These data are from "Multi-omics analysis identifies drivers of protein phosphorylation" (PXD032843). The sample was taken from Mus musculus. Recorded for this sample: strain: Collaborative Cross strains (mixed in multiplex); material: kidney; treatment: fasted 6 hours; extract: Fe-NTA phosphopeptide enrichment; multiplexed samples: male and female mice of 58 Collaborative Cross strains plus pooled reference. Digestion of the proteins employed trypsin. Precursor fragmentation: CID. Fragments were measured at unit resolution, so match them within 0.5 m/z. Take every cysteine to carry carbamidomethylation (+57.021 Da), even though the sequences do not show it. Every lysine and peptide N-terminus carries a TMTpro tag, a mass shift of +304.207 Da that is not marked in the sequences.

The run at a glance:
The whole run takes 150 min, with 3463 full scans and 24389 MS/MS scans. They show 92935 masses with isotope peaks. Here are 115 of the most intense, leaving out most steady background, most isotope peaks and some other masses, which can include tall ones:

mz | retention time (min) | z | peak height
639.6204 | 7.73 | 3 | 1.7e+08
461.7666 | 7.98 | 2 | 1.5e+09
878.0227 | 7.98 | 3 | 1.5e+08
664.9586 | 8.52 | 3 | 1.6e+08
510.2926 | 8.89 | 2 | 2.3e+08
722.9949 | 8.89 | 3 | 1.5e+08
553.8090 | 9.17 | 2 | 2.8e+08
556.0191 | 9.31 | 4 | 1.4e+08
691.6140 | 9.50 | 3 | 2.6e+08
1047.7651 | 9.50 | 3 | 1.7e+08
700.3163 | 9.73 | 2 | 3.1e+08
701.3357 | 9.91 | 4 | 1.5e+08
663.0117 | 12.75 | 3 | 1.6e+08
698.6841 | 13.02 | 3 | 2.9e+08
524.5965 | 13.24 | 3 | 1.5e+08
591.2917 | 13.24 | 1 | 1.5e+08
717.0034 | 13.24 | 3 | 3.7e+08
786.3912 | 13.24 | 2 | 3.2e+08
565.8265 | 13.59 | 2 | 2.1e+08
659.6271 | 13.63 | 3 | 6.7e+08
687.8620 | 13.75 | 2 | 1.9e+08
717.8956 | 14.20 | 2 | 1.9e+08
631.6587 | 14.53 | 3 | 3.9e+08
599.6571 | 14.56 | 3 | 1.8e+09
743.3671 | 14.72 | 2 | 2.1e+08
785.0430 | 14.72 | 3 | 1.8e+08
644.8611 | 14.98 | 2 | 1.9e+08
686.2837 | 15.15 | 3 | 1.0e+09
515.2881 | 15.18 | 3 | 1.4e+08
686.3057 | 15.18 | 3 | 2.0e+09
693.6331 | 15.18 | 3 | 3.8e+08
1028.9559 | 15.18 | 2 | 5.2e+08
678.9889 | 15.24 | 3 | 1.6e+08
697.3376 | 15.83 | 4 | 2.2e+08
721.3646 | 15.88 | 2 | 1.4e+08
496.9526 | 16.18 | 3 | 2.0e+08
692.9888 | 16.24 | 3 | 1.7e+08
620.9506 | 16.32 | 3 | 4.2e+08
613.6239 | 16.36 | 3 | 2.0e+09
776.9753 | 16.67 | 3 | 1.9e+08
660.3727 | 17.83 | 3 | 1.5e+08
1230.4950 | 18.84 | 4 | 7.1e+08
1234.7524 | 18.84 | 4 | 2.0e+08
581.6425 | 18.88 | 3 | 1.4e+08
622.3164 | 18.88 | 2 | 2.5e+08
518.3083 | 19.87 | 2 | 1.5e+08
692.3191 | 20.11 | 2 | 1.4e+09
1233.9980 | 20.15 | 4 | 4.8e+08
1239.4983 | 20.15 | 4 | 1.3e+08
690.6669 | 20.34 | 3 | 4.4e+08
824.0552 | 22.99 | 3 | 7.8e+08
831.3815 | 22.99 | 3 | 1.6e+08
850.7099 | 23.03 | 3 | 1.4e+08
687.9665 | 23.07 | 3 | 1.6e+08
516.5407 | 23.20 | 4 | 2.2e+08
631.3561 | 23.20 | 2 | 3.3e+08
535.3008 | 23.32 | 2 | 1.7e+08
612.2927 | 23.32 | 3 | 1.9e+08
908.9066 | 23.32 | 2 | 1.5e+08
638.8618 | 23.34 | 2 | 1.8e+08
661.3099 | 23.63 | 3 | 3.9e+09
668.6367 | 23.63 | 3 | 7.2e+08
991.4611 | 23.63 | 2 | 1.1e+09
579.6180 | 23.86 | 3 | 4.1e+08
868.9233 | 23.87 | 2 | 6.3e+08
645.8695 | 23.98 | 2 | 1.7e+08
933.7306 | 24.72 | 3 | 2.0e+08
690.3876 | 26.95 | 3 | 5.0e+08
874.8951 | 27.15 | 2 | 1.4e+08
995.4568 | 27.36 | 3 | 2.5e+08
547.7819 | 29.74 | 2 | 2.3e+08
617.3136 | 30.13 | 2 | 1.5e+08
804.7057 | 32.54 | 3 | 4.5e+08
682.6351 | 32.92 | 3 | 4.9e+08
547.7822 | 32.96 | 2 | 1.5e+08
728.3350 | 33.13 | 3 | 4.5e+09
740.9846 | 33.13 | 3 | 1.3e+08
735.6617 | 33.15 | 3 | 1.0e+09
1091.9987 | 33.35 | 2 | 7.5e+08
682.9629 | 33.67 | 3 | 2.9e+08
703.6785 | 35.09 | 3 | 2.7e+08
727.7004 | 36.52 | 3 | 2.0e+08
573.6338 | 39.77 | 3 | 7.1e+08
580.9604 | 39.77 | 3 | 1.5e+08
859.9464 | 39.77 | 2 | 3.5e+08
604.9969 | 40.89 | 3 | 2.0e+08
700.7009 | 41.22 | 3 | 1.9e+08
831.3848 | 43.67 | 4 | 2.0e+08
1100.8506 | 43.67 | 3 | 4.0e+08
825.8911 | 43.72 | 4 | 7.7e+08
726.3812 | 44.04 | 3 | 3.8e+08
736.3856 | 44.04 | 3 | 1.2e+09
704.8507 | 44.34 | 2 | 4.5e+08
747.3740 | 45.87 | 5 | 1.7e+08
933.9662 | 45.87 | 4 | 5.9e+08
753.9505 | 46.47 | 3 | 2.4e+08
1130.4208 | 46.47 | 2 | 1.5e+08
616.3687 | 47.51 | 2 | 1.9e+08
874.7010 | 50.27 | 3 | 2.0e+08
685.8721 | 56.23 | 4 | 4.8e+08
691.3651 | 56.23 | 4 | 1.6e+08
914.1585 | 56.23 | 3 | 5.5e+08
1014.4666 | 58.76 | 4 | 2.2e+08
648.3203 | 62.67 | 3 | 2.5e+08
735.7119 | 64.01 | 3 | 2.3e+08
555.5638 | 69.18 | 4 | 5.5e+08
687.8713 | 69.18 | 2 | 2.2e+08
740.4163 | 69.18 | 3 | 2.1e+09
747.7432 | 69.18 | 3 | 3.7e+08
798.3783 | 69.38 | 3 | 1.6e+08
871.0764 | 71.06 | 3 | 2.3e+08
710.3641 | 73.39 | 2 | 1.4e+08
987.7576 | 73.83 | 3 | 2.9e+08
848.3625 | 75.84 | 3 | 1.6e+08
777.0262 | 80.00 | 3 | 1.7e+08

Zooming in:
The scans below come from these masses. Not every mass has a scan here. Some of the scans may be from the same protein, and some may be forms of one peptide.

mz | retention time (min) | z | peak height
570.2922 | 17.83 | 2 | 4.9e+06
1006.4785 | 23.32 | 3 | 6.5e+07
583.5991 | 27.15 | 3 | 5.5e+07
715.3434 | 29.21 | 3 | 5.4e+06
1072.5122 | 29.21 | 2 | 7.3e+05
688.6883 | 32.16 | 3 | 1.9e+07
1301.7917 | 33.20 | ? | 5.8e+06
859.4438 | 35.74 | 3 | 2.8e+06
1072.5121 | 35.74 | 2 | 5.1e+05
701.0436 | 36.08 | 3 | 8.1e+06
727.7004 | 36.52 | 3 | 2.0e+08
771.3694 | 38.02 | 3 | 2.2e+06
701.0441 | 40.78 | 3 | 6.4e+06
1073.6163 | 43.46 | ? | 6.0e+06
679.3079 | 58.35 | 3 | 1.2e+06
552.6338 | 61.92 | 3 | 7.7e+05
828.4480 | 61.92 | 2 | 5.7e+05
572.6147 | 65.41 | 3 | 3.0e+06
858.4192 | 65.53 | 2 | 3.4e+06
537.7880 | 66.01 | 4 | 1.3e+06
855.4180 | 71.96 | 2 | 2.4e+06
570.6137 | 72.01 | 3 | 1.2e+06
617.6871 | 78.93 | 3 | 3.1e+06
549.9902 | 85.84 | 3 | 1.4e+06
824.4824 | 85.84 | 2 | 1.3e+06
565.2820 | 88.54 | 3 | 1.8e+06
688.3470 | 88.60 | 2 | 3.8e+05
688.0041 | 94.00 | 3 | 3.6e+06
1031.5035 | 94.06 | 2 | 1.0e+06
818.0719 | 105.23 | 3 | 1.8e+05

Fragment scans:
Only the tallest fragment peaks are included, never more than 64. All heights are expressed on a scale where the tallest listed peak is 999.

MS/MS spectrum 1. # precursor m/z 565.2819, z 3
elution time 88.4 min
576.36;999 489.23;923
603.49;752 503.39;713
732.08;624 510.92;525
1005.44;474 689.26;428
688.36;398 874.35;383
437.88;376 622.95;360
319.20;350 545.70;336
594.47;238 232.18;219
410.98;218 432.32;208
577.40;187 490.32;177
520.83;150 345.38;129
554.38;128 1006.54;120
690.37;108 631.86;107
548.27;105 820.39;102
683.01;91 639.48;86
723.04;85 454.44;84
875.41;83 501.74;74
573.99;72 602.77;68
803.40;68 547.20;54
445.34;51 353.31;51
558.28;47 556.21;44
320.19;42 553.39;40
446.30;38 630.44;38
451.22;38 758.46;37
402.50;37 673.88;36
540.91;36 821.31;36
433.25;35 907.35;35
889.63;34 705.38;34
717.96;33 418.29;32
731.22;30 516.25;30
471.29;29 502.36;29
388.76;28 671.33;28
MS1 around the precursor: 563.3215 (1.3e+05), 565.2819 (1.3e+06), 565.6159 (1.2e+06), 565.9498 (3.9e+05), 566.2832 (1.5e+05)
What each peak is: 576.36 is y6, 489.23 is y5, 603.49 is b8(2+), 503.39 is b6(2+), 732.08 is b11(2+), 510.92 is b7-H3PO4(2+), 1005.44 is b6, 689.26 is y7, 688.36 is b10(2+), 874.35 is b5, 622.95 is b9-H2O(2+), 319.20 is y3, 594.47 is b8-H2O(2+), 232.18 is y2, 410.98 is y8(2+), 432.32 is y4, 577.40 is y6 13C, 490.32 is y5 13C, 345.38 is y7(2+), 554.38 is b8-H3PO4(2+), 1006.54 is b6 13C, 690.37 is y7 13C, 631.86 is b9(2+), 820.39 is y8, 683.01 is b11-H3PO4(2+), 639.48 is b10-H3PO4(2+), 723.04 is b11-H2O(2+), 454.44 is b6-H3PO4(2+), 875.41 is b5 13C, 803.40 is b4, 558.28 is y6-H2O, 821.31 is y8 13C, 433.25 is y4 13C, 705.38 is b4-H3PO4, 418.29 is b1, 471.29 is y5-H2O
First choice: LS[Phospho]SMAMISGLSGR (prob. 0.60) or LSS[Phospho]MAMISGLSGR (prob. 0.35)
The fragments leave the site open.
Source protein: Myosin light chain kinase, smooth muscle (Mylk, Q6PDN3)

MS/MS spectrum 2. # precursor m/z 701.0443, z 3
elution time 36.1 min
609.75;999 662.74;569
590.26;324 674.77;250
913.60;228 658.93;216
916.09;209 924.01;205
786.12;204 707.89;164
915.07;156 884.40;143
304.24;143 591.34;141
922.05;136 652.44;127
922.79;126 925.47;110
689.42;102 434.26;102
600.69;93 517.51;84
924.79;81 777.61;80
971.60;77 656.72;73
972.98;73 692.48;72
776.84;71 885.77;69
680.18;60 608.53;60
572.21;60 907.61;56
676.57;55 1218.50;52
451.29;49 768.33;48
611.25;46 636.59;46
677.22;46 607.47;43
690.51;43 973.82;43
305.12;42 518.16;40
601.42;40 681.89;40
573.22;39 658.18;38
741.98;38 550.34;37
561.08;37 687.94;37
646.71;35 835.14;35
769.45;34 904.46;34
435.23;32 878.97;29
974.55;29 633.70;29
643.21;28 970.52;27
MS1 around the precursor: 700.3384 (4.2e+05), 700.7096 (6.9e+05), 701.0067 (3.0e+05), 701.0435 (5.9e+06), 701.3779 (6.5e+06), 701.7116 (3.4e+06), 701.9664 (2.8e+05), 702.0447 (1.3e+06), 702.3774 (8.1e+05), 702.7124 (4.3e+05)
What each peak is: 609.75 is y8(2+), 590.26 is b3-H3PO4, 658.93 is y9(2+), 707.89 is y10(2+), 884.40 is b5, 304.24 is y2(2+), 591.34 is b3-H3PO4 13C, 434.26 is b1, 517.51 is y6(2+), 776.84 is b12-H3PO4(2+), 451.29 is y1, 607.47 is y2, 741.98 is y11-H3PO4(2+), 561.08 is y7(2+), 435.23 is b1 13C, 970.52 is b7-H3PO4
First choice: ESS[Phospho]PVPSPTLDRK (prob. 0.90) or ES[Phospho]SPVPSPTLDRK (prob. 0.10)
The fragments leave the site open.
Source protein: Spectrin beta chain, non-erythrocytic 1 (Sptbn1, Q62261)

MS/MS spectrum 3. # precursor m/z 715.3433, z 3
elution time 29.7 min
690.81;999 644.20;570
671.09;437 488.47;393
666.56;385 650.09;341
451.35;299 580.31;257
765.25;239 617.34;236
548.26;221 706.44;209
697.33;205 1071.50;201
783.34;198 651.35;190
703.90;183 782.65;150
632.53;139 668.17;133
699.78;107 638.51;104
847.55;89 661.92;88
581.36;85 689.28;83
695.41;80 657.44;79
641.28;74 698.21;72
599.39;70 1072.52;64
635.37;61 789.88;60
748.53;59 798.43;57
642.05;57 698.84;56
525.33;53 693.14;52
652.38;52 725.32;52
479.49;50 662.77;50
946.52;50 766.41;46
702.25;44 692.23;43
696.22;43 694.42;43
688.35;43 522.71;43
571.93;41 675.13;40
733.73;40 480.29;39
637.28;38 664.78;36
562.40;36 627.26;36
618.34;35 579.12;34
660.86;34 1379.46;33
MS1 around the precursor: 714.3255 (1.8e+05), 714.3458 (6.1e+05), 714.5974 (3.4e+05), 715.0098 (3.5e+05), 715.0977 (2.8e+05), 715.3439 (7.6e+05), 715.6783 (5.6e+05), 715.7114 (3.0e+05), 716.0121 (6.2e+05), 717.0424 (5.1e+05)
What each peak is: 671.09 is y9(2+), 488.47 is y6(2+), 451.35 is y1, 580.31 is y2 or b3, 706.44 is b5-H3PO4, 1071.50 is b8-H3PO4, 651.35 is y3, 782.65 is b12(2+) or y11(2+), 847.55 is b13(2+), 661.92 is y9-H2O(2+), 641.28 is b10-H3PO4(2+), 1072.52 is b8-H3PO4 13C, 798.43 is b13-H3PO4(2+), 652.38 is y3 13C, 522.71 is y7-H3PO4(2+), 571.93 is y7(2+), 637.28 is b4, 1379.46 is b10
First choice: SSTGS[Phospho]PTS[Phospho]PINAEK (prob. 0.60) or SS[Phospho]TGSPTS[Phospho]PINAEK (prob. 0.15) or SST[Phospho]GSPTS[Phospho]PINAEK (prob. 0.10) or S[Phospho]STGSPTS[Phospho]PINAEK (prob. 0.10)
The fragments leave the site open.
Source protein: Myosin light chain kinase, smooth muscle (Mylk, Q6PDN3)

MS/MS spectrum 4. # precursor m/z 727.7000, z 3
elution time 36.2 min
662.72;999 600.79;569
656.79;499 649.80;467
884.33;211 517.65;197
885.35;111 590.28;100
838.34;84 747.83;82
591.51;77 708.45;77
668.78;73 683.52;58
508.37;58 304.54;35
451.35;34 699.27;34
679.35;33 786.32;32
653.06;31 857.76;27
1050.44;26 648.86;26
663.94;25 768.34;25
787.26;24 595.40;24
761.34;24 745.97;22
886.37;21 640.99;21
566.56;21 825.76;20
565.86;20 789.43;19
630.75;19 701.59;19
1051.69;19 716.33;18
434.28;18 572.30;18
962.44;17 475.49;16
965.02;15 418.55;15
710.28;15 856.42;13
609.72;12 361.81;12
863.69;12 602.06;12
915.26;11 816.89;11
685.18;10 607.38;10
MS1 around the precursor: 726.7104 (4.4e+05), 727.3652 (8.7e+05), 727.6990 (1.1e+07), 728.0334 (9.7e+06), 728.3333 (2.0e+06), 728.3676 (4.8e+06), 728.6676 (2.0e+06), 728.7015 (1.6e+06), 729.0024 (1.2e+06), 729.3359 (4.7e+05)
Relative to scan 2, the neutral mass is about 79.97 Da heavier. Recurring here: that scan's b5, y1 and y6(2+). Moved by the same mass, divided by the ion's charge: that scan's y7(2+) to 600.79, y8(2+) to 649.80, y10(2+) to 747.83.
What each peak is: 600.79 is y7(2+), 649.80 is y8(2+), 884.33 is b5, 517.65 is y6(2+), 885.35 is b5 13C, 590.28 is b3-H3PO4, 747.83 is y10(2+), 451.35 is y1, 786.32 is b5-H3PO4, 1050.44 is b7-H3PO4, 565.86 is b7-H2O(2+)
First choice: ESS[Phospho]PVPS[Phospho]PTLDRK (prob. 0.80) or ES[Phospho]SPVPS[Phospho]PTLDRK (prob. 0.15)
The fragments leave the site open.
Source protein: Spectrin beta chain, non-erythrocytic 1 (Sptbn1, Q62261)

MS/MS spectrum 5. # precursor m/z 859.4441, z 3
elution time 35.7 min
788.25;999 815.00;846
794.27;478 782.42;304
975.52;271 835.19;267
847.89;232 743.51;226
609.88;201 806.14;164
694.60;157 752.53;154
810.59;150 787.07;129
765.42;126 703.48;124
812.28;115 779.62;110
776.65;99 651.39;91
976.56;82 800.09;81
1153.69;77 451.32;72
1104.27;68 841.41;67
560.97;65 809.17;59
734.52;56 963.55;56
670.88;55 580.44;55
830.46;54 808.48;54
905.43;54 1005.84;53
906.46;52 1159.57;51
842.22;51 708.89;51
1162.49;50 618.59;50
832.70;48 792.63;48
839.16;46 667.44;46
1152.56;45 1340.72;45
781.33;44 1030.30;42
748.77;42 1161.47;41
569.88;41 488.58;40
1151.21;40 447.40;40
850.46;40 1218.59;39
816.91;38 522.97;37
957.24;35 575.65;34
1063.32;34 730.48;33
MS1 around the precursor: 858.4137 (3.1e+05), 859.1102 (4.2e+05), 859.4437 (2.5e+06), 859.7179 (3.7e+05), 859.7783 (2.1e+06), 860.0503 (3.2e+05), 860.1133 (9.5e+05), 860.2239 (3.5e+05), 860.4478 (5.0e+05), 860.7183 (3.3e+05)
What each peak is: 782.42 is y11(2+), 975.52 is y6, 752.53 is b9-H3PO4(2+), 765.42 is y4, 651.39 is y3, 976.56 is y6 13C, 451.32 is y1, 963.55 is b12(2+), 670.88 is y9(2+), 580.44 is y2, 618.59 is b7-H3PO4(2+), 667.44 is b7(2+), 1340.72 is y9, 569.88 is b6-H3PO4(2+), 1218.59 is b6-H2O, 522.97 is y7-H3PO4(2+)
First choice: KSSTGS[Phospho]PTS[Phospho]PINAEK (prob. 0.35) or KSS[Phospho]TGSPTS[Phospho]PINAEK (prob. 0.25) or KS[Phospho]STGSPTS[Phospho]PINAEK (prob. 0.20) or KSST[Phospho]GSPTS[Phospho]PINAEK (prob. 0.05) or none of these (prob. 0.15)
The fragments leave the site open.
Source protein: Myosin light chain kinase, smooth muscle (Mylk, Q6PDN3)

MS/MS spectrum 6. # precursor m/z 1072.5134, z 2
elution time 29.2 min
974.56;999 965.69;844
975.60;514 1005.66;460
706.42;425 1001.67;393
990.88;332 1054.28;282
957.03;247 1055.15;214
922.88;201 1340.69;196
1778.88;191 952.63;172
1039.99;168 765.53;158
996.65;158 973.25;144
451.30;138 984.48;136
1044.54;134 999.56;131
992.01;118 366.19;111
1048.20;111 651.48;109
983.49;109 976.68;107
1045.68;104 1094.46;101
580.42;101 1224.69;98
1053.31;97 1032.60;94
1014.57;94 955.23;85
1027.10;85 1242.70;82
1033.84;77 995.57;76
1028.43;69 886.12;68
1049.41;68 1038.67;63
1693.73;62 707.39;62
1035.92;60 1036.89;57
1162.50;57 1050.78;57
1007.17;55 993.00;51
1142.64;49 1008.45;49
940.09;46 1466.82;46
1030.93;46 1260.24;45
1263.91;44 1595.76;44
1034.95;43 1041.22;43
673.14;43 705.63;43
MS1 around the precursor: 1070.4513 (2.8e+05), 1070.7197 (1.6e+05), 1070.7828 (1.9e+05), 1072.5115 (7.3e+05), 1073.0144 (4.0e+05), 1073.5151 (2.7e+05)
What each peak is: 706.42 is b5-H3PO4, 1340.69 is y9, 765.53 is y4, 451.30 is y1 or a2, 984.48 is b7-H2O, 1044.54 is y7-H3PO4, 651.48 is y3, 1045.68 is y7-H3PO4 13C, 580.42 is y2 or b3, 1242.70 is y9-H3PO4, 1693.73 is b13, 707.39 is b5-H3PO4 13C, 1142.64 is y7, 1595.76 is b13-H3PO4, 705.63 is y10-H3PO4(2+)
First choice: SSTGS[Phospho]PTS[Phospho]PINAEK (prob. 0.65) or SS[Phospho]TGSPTS[Phospho]PINAEK (prob. 0.10) or S[Phospho]STGSPTS[Phospho]PINAEK (prob. 0.10) or SST[Phospho]GSPTS[Phospho]PINAEK (prob. 0.05)
The fragments leave the site open.
Source protein: Myosin light chain kinase, smooth muscle (Mylk, Q6PDN3)

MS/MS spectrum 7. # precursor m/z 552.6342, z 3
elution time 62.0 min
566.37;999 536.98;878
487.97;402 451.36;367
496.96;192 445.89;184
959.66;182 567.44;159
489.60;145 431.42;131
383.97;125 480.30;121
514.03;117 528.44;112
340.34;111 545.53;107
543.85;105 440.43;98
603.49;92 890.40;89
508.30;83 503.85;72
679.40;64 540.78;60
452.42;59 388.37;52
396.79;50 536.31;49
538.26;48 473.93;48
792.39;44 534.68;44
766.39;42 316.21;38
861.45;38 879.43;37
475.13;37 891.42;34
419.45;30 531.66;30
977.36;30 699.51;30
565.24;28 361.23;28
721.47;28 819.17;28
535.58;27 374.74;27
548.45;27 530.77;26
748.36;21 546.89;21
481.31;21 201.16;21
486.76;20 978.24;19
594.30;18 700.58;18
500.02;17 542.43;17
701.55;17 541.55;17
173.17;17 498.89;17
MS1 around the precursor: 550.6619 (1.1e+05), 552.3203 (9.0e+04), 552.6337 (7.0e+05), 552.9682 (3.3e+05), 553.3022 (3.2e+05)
What each peak is: 566.37 is y2, 536.98 is b7-H2O(2+), 451.36 is y1, 496.96 is b7-H3PO4(2+), 445.89 is b5(2+), 567.44 is y2 13C, 489.60 is b6(2+), 383.97 is y4(2+), 480.30 is b6-H2O(2+), 340.34 is y3(2+), 440.43 is b6-H3PO4(2+), 603.49 is b8(2+), 890.40 is b5, 679.40 is y3, 452.42 is y1 13C, 396.79 is b5-H3PO4(2+), 792.39 is b5-H3PO4, 766.39 is y4, 879.43 is b6-H3PO4, 891.42 is b5 13C, 419.45 is y5(2+), 977.36 is b6, 361.23 is b4-H3PO4(2+), 721.47 is b4-H3PO4, 548.45 is y2-H2O, 978.24 is b6 13C
First choice: ALS[Phospho]YASLDK (prob. 0.99)
Source protein: Rapamycin-insensitive companion of mTOR (Rictor, Q6QI06)

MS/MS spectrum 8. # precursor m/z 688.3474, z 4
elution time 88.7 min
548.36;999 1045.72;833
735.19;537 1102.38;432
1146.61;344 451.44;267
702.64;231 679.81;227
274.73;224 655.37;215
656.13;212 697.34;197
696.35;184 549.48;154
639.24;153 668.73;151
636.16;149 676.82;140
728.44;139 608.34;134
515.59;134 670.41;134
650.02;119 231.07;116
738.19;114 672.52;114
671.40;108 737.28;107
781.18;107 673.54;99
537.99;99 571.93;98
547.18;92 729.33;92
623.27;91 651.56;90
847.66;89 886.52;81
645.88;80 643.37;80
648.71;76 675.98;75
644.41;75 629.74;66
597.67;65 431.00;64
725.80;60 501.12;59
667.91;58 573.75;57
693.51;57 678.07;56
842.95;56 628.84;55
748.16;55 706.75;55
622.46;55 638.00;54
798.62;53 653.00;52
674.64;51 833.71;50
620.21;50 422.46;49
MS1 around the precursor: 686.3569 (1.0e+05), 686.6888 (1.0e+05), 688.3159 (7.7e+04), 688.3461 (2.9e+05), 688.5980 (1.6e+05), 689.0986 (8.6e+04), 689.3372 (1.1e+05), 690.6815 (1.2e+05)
What each peak is: 548.36 is y2, 1045.72 is b15(2+), 1102.38 is b16(2+), 451.44 is y1, 274.73 is y2(2+), 549.48 is y2 13C, 639.24 is y8(2+), 728.44 is b10-H2O(2+), 515.59 is b6(2+), 231.07 is b1(2+), 737.28 is b10(2+), 781.18 is b11(2+), 571.93 is b7(2+), 643.37 is y3-H2O, 422.46 is b5(2+)
First choice: RPTLAWLEDSSSCS[Phospho]DIPK (prob. 0.60) or RPTLAWLEDSSS[Phospho]CSDIPK (prob. 0.20) or RPTLAWLEDS[Phospho]SSCSDIPK (prob. 0.10) or RPTLAWLEDSS[Phospho]SCSDIPK (prob. 0.05)
The fragments leave the site open.
Source protein: Dual E2 ubiquitin-conjugating enzyme/E3 ubiquitin-protein ligase BIRC6 (Birc6, O88738)

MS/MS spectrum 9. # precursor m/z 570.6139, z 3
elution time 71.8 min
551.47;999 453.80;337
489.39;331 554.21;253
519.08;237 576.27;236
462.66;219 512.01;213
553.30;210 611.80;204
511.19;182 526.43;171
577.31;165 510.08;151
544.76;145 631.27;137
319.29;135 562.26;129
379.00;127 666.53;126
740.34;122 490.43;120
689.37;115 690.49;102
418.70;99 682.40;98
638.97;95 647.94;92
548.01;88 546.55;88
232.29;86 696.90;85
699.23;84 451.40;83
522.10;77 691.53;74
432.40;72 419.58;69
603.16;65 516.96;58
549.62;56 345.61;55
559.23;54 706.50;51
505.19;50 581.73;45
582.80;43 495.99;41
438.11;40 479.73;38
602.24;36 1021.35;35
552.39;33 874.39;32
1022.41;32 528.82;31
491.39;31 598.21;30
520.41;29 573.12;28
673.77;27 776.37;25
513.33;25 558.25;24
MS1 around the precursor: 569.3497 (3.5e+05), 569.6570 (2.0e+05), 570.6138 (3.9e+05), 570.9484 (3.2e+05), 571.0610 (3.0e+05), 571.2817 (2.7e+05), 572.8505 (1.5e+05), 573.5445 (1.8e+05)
What each peak is: 453.80 is y9(2+), 489.39 is y5, 519.08 is b7-H3PO4(2+), 576.27 is y6, 462.66 is b6-H3PO4(2+), 319.29 is y3, 562.26 is b8-H3PO4(2+), 740.34 is b11(2+), 490.43 is y5 13C, 689.37 is y7, 418.70 is y8(2+), 232.29 is y2, 432.40 is y4, 874.39 is b5
First choice: LSS[Phospho]MAM[Oxidation]ISGLSGR (prob. 0.85) or LS[Phospho]SMAM[Oxidation]ISGLSGR (prob. 0.10)
The fragments leave the site open.
Source protein: Myosin light chain kinase, smooth muscle (Mylk, Q6PDN3)

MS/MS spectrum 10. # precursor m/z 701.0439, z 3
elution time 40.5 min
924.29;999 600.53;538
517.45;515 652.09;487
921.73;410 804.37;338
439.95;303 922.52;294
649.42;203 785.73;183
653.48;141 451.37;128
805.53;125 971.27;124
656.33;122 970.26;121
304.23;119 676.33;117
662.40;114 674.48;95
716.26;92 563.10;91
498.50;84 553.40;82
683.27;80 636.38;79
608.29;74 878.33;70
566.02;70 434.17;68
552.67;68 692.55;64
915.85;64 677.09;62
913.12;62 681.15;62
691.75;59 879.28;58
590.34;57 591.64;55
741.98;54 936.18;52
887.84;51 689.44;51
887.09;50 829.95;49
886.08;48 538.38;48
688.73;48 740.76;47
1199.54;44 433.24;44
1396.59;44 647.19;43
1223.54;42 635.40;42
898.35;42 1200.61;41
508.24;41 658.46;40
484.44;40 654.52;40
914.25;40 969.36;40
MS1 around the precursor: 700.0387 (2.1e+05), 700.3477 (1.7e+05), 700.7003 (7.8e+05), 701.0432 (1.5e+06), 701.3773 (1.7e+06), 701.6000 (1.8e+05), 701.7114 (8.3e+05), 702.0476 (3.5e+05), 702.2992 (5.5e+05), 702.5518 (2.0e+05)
The same precursor as scan 2, but 4 min later. A modification may sit on another residue here, which would move the fragments between the two sites. The peaks in common include that scan's b1, y2(2+) and y6(2+).
What each peak is: 600.53 is y8-H3PO4(2+) or y7(2+), 517.45 is y6(2+), 804.37 is b5, 649.42 is y8(2+), 785.73 is y12-H3PO4(2+), 451.37 is y1 or b6(2+), 805.53 is b5 13C, 304.23 is y2(2+), 608.29 is b3, 434.17 is b1, 741.98 is y11-H3PO4(2+)
First choice: ESSPVPS[Phospho]PTLDRK (prob. 0.90) or ESSPVPSPT[Phospho]LDRK (prob. 0.05)
The fragments leave the site open.
Source protein: Spectrin beta chain, non-erythrocytic 1 (Sptbn1, Q62261)

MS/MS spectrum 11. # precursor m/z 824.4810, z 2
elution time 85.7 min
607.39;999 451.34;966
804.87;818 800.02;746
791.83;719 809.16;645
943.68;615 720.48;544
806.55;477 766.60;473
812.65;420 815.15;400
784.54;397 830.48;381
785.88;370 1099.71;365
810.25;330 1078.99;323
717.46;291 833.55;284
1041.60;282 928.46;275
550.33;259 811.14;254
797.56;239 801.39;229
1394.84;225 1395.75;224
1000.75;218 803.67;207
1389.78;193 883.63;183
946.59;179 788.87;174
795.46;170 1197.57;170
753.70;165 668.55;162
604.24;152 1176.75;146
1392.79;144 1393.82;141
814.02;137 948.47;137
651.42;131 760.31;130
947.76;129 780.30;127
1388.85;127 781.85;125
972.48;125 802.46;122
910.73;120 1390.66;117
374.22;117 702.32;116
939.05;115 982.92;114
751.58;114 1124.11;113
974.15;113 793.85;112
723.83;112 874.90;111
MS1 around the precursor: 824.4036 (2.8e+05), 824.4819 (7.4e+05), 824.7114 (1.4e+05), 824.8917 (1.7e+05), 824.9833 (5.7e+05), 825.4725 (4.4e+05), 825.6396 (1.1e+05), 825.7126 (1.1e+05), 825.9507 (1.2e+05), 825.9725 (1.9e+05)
What each peak is: 607.39 is y3, 451.34 is y1, 720.48 is y4, 815.15 is prec-H2O(2+), 830.48 is b5-H3PO4, 1099.71 is b8-H3PO4, 717.46 is b4-H3PO4, 833.55 is y5, 1041.60 is b6, 928.46 is b5, 550.33 is y2, 946.59 is y6, 1197.57 is b8, 604.24 is b3-H3PO4, 1176.75 is y8, 947.76 is y6 13C, 702.32 is b3
First choice: S[Phospho]TELLLGVK (prob. 0.95)
Source protein: Rapamycin-insensitive companion of mTOR (Rictor, Q6QI06)

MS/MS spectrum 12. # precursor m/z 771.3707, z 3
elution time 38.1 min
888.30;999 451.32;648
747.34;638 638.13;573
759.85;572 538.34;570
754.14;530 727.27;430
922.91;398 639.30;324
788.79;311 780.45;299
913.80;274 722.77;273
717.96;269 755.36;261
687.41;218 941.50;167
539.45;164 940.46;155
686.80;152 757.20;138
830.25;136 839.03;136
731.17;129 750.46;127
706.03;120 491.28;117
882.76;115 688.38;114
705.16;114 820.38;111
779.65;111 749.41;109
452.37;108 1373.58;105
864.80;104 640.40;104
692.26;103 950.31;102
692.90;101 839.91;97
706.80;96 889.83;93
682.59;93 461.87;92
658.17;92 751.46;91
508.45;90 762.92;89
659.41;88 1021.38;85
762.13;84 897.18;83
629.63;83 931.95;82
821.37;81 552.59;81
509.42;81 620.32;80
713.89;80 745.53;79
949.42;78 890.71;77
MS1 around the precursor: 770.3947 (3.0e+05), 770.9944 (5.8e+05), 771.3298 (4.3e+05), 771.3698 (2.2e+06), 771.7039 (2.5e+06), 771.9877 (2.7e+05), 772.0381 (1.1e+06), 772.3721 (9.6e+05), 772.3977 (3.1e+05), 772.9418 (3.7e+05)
What each peak is: 888.30 is b12(2+), 451.32 is y1, 747.34 is y9(2+), 638.13 is b9-H3PO4(2+), 538.34 is y2, 788.79 is b11-H3PO4(2+), 539.45 is y2 13C, 940.46 is y5, 686.80 is b9(2+), 839.03 is b12-H3PO4(2+), 491.28 is b2, 820.38 is b5, 749.41 is b4, 452.37 is y1 13C, 682.59 is y8(2+), 620.32 is b3, 949.42 is b6
First choice: VSEEAES[Phospho]QQWDTSK (prob. 0.99)
Source protein: Spectrin beta chain, non-erythrocytic 1 (Sptbn1, Q62261)

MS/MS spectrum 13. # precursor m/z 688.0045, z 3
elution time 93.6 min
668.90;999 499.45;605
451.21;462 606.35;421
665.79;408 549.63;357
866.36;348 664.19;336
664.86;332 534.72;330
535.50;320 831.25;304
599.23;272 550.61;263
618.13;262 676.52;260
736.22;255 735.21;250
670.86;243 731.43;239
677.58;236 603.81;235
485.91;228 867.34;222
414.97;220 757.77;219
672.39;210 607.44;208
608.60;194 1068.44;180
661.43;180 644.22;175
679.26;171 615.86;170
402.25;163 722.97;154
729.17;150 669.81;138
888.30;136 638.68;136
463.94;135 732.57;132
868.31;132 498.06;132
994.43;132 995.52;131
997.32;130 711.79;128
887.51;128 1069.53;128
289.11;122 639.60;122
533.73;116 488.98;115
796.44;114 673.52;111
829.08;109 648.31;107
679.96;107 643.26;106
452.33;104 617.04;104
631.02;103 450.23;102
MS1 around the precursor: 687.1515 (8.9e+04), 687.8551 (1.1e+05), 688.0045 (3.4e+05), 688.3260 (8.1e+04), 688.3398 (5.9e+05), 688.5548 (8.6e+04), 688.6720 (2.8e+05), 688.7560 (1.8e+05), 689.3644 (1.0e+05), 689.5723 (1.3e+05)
What each peak is: 499.45 is b6(2+), 606.35 is y5, 549.63 is b8-H3PO4(2+) or y4, 866.36 is y7, 664.19 is b9(2+), 534.72 is b7(2+), 831.25 is b12(2+), 735.21 is y6, 731.43 is b4-H3PO4, 485.91 is b7-H3PO4(2+), 867.34 is y7 13C, 607.44 is y5 13C, 1068.44 is b7, 402.25 is y3, 729.17 is b10(2+), 732.57 is b4-H3PO4 13C, 498.06 is y8(2+), 994.43 is y8, 997.32 is b6, 887.51 is b13(2+), 1069.53 is b7 13C, 289.11 is y2, 829.08 is y14(2+), 648.31 is b3, 679.96 is b10-H3PO4(2+)
First choice: TLET[Phospho]PAAQMEGFLNR (prob. 0.98)
Source protein: Spectrin beta chain, non-erythrocytic 1 (Sptbn1, Q62261)

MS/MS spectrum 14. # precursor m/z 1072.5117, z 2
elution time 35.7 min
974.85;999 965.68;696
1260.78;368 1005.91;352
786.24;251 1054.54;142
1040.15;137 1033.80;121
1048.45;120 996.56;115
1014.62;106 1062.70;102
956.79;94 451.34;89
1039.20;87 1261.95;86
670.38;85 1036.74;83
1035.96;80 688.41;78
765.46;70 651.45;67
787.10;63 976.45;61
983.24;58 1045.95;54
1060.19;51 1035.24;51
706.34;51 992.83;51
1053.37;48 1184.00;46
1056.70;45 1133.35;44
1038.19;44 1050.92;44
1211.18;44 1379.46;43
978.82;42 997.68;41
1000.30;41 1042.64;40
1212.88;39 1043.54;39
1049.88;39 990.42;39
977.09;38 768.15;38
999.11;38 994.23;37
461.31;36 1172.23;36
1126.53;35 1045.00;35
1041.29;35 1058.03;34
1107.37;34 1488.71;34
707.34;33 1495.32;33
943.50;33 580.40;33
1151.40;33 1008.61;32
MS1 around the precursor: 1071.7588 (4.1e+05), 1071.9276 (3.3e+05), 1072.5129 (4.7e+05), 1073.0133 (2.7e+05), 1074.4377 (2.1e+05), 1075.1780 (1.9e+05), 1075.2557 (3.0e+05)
What each peak is: 1260.78 is y9, 786.24 is b5-H3PO4, 1054.54 is a7, 1062.70 is y7, 451.34 is y1, 1261.95 is y9 13C, 765.46 is y4, 651.45 is y3, 787.10 is b5-H3PO4 13C, 461.31 is b2-H3PO4, 580.40 is y2, 1151.40 is b8-H2O
First choice: SS[Phospho]TGS[Phospho]PTSPINAEK (prob. 0.30) or S[Phospho]STGS[Phospho]PTSPINAEK (prob. 0.30) or SST[Phospho]GS[Phospho]PTSPINAEK (prob. 0.10) or none of these (prob. 0.30)
The fragments leave the site open.
Source protein: Myosin light chain kinase, smooth muscle (Mylk, Q6PDN3), if the peptide is right

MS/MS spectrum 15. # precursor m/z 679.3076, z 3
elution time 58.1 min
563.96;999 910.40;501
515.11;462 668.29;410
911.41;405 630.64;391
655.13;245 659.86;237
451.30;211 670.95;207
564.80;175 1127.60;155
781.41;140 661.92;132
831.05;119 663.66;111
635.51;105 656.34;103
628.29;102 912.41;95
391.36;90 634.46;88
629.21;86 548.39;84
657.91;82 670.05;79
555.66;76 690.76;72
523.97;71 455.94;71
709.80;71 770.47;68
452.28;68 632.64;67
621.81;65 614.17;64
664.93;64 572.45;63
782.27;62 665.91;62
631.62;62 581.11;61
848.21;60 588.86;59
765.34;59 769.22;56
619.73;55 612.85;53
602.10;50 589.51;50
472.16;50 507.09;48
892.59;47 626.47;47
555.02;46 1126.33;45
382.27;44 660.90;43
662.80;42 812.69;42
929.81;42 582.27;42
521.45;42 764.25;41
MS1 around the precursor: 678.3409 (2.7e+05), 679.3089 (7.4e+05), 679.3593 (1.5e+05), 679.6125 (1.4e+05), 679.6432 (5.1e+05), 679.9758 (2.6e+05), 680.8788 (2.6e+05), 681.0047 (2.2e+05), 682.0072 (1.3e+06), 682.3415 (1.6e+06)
What each peak is: 563.96 is y9(2+), 910.40 is b5, 515.11 is y8(2+), 668.29 is b3, 655.13 is y5, 781.41 is b4, 628.29 is y10(2+), 391.36 is b4(2+), 634.46 is b8(2+), 782.27 is b4 13C, 769.22 is y6, 1126.33 is y9
First choice: FESLEPEMNNQAS[Phospho]R (prob. 0.99)
Source protein: Spectrin beta chain, non-erythrocytic 1 (Sptbn1, Q62261)

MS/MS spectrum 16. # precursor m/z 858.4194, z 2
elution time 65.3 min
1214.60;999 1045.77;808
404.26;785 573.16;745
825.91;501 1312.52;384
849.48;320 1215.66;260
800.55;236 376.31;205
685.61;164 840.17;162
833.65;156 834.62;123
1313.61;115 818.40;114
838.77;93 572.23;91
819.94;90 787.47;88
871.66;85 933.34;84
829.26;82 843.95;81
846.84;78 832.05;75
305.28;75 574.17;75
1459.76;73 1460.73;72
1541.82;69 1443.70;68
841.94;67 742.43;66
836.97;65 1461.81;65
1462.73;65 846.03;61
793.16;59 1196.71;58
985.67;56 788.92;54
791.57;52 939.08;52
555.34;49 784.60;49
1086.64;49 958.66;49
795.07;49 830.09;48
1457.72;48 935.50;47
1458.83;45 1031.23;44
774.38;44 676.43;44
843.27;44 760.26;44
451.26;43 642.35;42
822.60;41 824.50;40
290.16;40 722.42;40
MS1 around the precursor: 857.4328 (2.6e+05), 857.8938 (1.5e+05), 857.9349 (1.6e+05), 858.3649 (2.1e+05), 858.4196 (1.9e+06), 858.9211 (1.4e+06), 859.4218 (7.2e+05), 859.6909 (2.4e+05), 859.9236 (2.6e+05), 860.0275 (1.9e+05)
What each peak is: 1214.60 is y12-H3PO4, 1045.77 is b8-H3PO4, 404.26 is b1, 573.16 is y5, 1312.52 is y12, 849.48 is prec-H2O(2+), 376.31 is a1, 685.61 is b4, 1313.61 is y12 13C, 572.23 is b3, 933.34 is y9-H3PO4, 829.26 is b6, 574.17 is y5 13C, 1541.82 is b12, 1443.70 is b12-H3PO4, 742.43 is b5, 958.66 is b7-H2O, 830.09 is b6 13C, 1031.23 is y9, 642.35 is y6-H3PO4, 290.16 is y2
First choice: VPAIGSFS[Phospho]PGEDR (prob. 0.95)
Source protein: Myosin light chain kinase, smooth muscle (Mylk, Q6PDN3)

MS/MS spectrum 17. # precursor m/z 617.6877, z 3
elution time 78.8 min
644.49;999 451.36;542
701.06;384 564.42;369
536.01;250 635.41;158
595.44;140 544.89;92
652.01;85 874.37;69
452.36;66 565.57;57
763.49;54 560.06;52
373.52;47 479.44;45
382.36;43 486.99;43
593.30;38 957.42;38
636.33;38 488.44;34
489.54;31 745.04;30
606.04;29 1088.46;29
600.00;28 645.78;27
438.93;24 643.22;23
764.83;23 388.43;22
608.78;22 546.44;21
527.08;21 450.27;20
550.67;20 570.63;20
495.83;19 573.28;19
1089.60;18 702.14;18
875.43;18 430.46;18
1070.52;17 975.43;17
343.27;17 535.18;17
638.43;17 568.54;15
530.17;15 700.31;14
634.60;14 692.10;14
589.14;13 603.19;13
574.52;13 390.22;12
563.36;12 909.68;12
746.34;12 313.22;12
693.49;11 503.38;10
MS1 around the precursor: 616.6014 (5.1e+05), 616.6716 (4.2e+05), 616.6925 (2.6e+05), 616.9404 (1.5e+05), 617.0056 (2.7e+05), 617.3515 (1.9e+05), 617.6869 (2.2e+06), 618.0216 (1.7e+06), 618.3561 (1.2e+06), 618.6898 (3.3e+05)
What each peak is: 644.49 is b9(2+), 451.36 is y1, 701.06 is b10(2+), 564.42 is y2, 536.01 is b7-H2O(2+), 635.41 is y3, 595.44 is b9-H3PO4(2+), 544.89 is b7(2+), 652.01 is b10-H3PO4(2+), 874.37 is b5, 452.36 is y1 13C, 565.57 is y2 13C, 763.49 is y4, 560.06 is b8-H3PO4(2+), 382.36 is y4(2+), 957.42 is b6-H2O, 488.44 is b6(2+), 1088.46 is b7, 438.93 is y5(2+), 608.78 is b8(2+), 1089.60 is b7 13C, 875.43 is b5 13C, 975.43 is b6
First choice: STST[Phospho]ITLQALK (prob. 0.30) or S[Phospho]TSTITLQALK (prob. 0.30) or ST[Phospho]STITLQALK (prob. 0.25) or STS[Phospho]TITLQALK (prob. 0.15)
The fragments leave the site open.
Source protein: Myosin light chain kinase, smooth muscle (Mylk, Q6PDN3)

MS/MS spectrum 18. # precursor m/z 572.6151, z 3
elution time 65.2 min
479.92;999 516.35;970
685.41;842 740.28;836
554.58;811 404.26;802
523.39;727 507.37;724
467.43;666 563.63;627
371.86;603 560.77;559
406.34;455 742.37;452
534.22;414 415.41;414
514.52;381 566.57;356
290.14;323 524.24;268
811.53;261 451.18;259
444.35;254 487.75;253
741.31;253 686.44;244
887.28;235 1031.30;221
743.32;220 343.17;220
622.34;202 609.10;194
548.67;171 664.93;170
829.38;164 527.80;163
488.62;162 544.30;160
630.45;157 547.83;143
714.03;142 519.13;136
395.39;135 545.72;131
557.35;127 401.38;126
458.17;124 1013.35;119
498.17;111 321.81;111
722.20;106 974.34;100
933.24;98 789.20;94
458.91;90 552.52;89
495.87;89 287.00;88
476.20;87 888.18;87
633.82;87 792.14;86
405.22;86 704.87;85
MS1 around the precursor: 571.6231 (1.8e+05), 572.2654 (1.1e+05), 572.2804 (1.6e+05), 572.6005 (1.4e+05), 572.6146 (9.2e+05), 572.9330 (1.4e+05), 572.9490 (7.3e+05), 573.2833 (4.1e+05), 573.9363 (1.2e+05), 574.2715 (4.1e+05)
Same neutral mass as scan 16, in a different charge state and at about the same time. Recurring here: that scan's b1, b4, b5, y2 and y9.
What each peak is: 479.92 is b7-H2O(2+), 516.35 is y9(2+), 685.41 is b4, 740.28 is y6, 404.26 is b1, 523.39 is b8-H3PO4(2+), 467.43 is y9-H3PO4(2+), 406.34 is b6-H2O(2+), 742.37 is b5, 415.41 is b6(2+), 566.57 is prec-H2O(3+), 290.14 is y2, 811.53 is b6-H2O, 444.35 is y7(2+), 487.75 is y8(2+), 741.31 is y6 13C, 686.44 is b4 13C, 887.28 is y7, 1031.30 is y9, 743.32 is b5 13C, 664.93 is b11-H3PO4(2+), 544.30 is a3, 714.03 is b11(2+), 395.39 is y7-H3PO4(2+), 458.17 is y4-H2O, 321.81 is y6-H3PO4(2+), 974.34 is y8, 476.20 is y4, 888.18 is y7 13C, 405.22 is b1 13C, 704.87 is b11-H2O(2+)
First choice: VPAIGSFS[Phospho]PGEDR (prob. 0.99)
Source protein: Myosin light chain kinase, smooth muscle (Mylk, Q6PDN3)

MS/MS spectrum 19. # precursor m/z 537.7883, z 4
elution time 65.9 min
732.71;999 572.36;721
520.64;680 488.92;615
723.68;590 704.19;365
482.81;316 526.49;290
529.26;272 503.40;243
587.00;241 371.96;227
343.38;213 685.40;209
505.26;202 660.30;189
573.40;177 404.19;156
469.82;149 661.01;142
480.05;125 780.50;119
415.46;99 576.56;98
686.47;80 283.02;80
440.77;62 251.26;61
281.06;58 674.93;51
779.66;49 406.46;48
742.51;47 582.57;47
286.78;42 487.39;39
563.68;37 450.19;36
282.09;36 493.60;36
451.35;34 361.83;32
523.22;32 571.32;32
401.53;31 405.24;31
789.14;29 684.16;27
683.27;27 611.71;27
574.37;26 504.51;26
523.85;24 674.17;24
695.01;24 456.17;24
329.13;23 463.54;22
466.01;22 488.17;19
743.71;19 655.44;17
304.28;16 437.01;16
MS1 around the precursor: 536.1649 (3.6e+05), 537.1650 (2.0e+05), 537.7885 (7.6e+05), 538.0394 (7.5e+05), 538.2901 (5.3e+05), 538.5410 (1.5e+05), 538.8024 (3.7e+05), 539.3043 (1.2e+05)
Relative to scan 16, the neutral mass is about 432.30 Da heavier. The peaks in common include that scan's b1, b4 and b5.
What each peak is: 732.71 is y10(2+), 572.36 is b3 or b8(2+), 488.92 is b7(2+), 704.19 is y9(2+), 526.49 is y11(3+), 503.40 is y6(2+), 587.00 is y7(2+), 343.38 is b4(2+), 685.40 is b4, 660.30 is y8(2+), 404.19 is b1, 469.82 is y9(3+), 415.46 is b6(2+), 686.47 is b4 13C, 742.51 is b5, 405.24 is b1 13C
First choice: VPAIGSFS[Phospho]PGEDRK (prob. 0.95)
Source protein: Myosin light chain kinase, smooth muscle (Mylk, Q6PDN3)

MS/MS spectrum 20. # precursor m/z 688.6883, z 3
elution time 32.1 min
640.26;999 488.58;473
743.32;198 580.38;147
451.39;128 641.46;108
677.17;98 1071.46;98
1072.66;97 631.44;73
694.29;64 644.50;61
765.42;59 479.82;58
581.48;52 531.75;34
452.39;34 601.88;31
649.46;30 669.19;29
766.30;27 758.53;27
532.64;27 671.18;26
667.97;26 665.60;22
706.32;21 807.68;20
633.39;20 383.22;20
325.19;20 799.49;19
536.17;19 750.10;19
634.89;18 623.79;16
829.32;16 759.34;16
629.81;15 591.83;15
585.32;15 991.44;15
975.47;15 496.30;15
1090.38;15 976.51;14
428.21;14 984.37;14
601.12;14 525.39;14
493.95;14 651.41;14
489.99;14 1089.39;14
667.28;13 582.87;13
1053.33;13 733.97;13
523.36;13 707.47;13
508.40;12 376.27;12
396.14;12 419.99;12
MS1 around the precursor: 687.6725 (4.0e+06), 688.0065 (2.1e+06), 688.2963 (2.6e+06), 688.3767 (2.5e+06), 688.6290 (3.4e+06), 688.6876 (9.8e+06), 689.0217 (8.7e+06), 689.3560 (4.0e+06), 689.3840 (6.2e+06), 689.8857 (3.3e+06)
What each peak is: 488.58 is y6(2+), 743.32 is y11(2+) or b12(2+), 580.38 is y2 or b3, 451.39 is y1, 1071.46 is b8-H2O, 765.42 is y4, 531.75 is y7(2+), 452.39 is y1 13C, 766.30 is y4 13C, 758.53 is b13-H3PO4(2+), 665.60 is y10-H3PO4(2+), 706.32 is b5-H3PO4, 807.68 is b13(2+), 707.47 is b5-H3PO4 13C
First choice: SSTGS[Phospho]PTSPINAEK (prob. 0.65) or SS[Phospho]TGSPTSPINAEK (prob. 0.15) or S[Phospho]STGSPTSPINAEK (prob. 0.10) or SST[Phospho]GSPTSPINAEK (prob. 0.10)
The fragments leave the site open.
Source protein: Myosin light chain kinase, smooth muscle (Mylk, Q6PDN3)

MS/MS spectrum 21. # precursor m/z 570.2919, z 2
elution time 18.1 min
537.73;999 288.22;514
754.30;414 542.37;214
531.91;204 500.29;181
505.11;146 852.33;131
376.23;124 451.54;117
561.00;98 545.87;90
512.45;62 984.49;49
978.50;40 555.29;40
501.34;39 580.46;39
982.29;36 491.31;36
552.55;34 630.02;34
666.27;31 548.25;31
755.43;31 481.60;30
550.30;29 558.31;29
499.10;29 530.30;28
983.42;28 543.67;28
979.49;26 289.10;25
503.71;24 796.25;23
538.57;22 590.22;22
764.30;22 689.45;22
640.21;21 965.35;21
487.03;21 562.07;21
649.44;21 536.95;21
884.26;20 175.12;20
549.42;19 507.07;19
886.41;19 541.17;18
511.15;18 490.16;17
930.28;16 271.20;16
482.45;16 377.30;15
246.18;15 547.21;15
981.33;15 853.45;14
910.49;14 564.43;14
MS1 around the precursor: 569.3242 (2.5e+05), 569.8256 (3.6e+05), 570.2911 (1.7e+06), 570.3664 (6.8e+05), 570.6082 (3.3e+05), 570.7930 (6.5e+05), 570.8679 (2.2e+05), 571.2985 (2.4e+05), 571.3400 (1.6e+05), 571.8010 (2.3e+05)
What each peak is: 288.22 is y2, 754.30 is b5-H3PO4, 542.37 is b3-H3PO4, 500.29 is y4, 852.33 is b5, 376.23 is b1, 561.00 is prec-H2O(2+), 501.34 is y4 13C, 666.27 is y6-H3PO4, 755.43 is b5-H3PO4 13C, 764.30 is y6, 640.21 is b3, 965.35 is b6, 377.30 is b1 13C, 853.45 is b5 13C
First choice: APS[Phospho]PDIR (prob. 0.50) or none of these (prob. 0.50)
Source protein: Myosin light chain kinase, smooth muscle (Mylk, Q6PDN3), if the peptide is right

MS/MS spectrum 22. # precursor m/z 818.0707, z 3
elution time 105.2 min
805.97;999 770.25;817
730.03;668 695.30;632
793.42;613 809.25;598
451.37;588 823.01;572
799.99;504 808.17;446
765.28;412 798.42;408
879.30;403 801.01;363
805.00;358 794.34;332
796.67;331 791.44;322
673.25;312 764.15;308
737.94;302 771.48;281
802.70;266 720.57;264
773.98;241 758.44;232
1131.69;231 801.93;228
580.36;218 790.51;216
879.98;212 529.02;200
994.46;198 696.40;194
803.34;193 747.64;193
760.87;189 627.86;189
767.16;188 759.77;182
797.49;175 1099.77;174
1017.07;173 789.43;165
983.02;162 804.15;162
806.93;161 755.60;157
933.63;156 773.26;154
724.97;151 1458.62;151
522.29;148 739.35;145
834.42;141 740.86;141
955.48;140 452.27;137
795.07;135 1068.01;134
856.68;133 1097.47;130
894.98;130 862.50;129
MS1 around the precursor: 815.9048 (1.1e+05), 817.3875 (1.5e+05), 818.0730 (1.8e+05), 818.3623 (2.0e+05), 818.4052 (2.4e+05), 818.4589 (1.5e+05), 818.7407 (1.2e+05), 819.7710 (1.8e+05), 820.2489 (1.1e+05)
What each peak is: 730.03 is b10(2+), 695.30 is y3, 451.37 is y1, 823.01 is b11(2+), 808.17 is y4, 879.30 is b12(2+), 673.25 is b9(2+), 580.36 is y2, 529.02 is b7(2+), 994.46 is y5, 696.40 is y3 13C, 1458.62 is b10, 452.27 is y1 13C
First choice: MFSEADACELWIDEK (prob. 0.90)
Source protein: Spectrin beta chain, non-erythrocytic 1 (Sptbn1, Q62261)

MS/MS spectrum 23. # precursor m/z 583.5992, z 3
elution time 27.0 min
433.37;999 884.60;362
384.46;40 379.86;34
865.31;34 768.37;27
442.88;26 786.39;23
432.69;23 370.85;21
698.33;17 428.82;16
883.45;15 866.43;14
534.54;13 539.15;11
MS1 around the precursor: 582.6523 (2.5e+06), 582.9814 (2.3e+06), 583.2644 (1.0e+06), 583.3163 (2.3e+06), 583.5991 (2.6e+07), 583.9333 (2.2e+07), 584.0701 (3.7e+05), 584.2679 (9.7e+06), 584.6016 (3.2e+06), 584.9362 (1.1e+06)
What each peak is: 433.37 is y7(2+), 884.60 is b5, 865.31 is y7, 768.37 is y6, 786.39 is b5-H3PO4, 883.45 is b6-H3PO4
First choice: ESS[Phospho]PVPS[Phospho]PTLDR (prob. 0.30) or ESS[Phospho]PVPSPT[Phospho]LDR (prob. 0.15) or ES[Phospho]SPVPS[Phospho]PTLDR (prob. 0.10) or none of these (prob. 0.45)
The fragments leave the site open.
Source protein: Spectrin beta chain, non-erythrocytic 1 (Sptbn1, Q62261), if the peptide is right

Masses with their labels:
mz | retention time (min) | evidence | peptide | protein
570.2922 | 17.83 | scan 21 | APS[Phospho]PDIR (only a guess) | Mylk, if the peptide is right
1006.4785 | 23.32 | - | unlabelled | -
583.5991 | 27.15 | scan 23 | ESS[Phospho]PVPS[Phospho]PTLDR (only a guess) | Sptbn1, if the peptide is right
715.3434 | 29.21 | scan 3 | SSTGS[Phospho]PTS[Phospho]PINAEK (site uncertain) | Mylk
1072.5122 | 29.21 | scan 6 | SSTGS[Phospho]PTS[Phospho]PINAEK (site uncertain) | Mylk
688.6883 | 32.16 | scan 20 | SSTGS[Phospho]PTSPINAEK (site uncertain) | Mylk
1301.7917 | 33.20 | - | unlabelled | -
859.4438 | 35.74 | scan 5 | KSSTGS[Phospho]PTS[Phospho]PINAEK (site uncertain) | Mylk
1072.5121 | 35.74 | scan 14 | SS[Phospho]TGS[Phospho]PTSPINAEK (only a guess) | Mylk, if the peptide is right
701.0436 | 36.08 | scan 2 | ESS[Phospho]PVPSPTLDRK (site uncertain) | Sptbn1
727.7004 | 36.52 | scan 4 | ESS[Phospho]PVPS[Phospho]PTLDRK (site uncertain) | Sptbn1
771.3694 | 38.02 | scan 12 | VSEEAES[Phospho]QQWDTSK | Sptbn1
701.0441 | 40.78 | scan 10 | ESSPVPS[Phospho]PTLDRK (site uncertain) | Sptbn1
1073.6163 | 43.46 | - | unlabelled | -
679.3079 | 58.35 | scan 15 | FESLEPEMNNQAS[Phospho]R | Sptbn1
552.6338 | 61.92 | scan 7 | ALS[Phospho]YASLDK | Rictor
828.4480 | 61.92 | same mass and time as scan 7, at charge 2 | ALS[Phospho]YASLDK | Rictor
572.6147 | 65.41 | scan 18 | VPAIGSFS[Phospho]PGEDR | Mylk
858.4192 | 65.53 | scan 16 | VPAIGSFS[Phospho]PGEDR | Mylk
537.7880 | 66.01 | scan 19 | VPAIGSFS[Phospho]PGEDRK | Mylk
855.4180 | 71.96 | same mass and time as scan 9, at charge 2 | LSS[Phospho]MAM[Oxidation]ISGLSGR (site uncertain) | Mylk
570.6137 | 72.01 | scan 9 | LSS[Phospho]MAM[Oxidation]ISGLSGR (site uncertain) | Mylk
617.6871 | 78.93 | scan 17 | STST[Phospho]ITLQALK (site uncertain) | Mylk
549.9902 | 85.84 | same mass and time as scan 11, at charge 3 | S[Phospho]TELLLGVK | Rictor
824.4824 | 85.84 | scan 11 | S[Phospho]TELLLGVK | Rictor
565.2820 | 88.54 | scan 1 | LS[Phospho]SMAMISGLSGR (site uncertain) | Mylk
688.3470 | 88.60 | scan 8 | RPTLAWLEDSSSCS[Phospho]DIPK (site uncertain) | Birc6
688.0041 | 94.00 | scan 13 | TLET[Phospho]PAAQMEGFLNR | Sptbn1
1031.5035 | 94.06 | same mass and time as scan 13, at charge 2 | TLET[Phospho]PAAQMEGFLNR | Sptbn1
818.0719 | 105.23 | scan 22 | MFSEADACELWIDEK | Sptbn1

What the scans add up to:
- Scans 1, 3, 5, 6, 9, 16, 17, 18, 19 and 20: 6 peptides of Myosin light chain kinase, smooth muscle (Mylk, Q6PDN3). These scans cover residues 331-341, 348-361 and 1780-1807 of its 1941 residues. Scans 14 and 21 may belong here too.
- Scans 2, 4, 10, 12, 13, 15 and 22: 5 peptides of Spectrin beta chain, non-erythrocytic 1 (Sptbn1, Q62261). These scans cover residues 854-868, 891-904, 2109-2122, 2162-2174 and 2191-2205 of its 2363 residues. Scan 23 may belong here too.
- Scans 7 and 11: 2 peptides of Rapamycin-insensitive companion of mTOR (Rictor, Q6QI06). These scans cover residues 1382-1390 and 1591-1599 of its 1708 residues.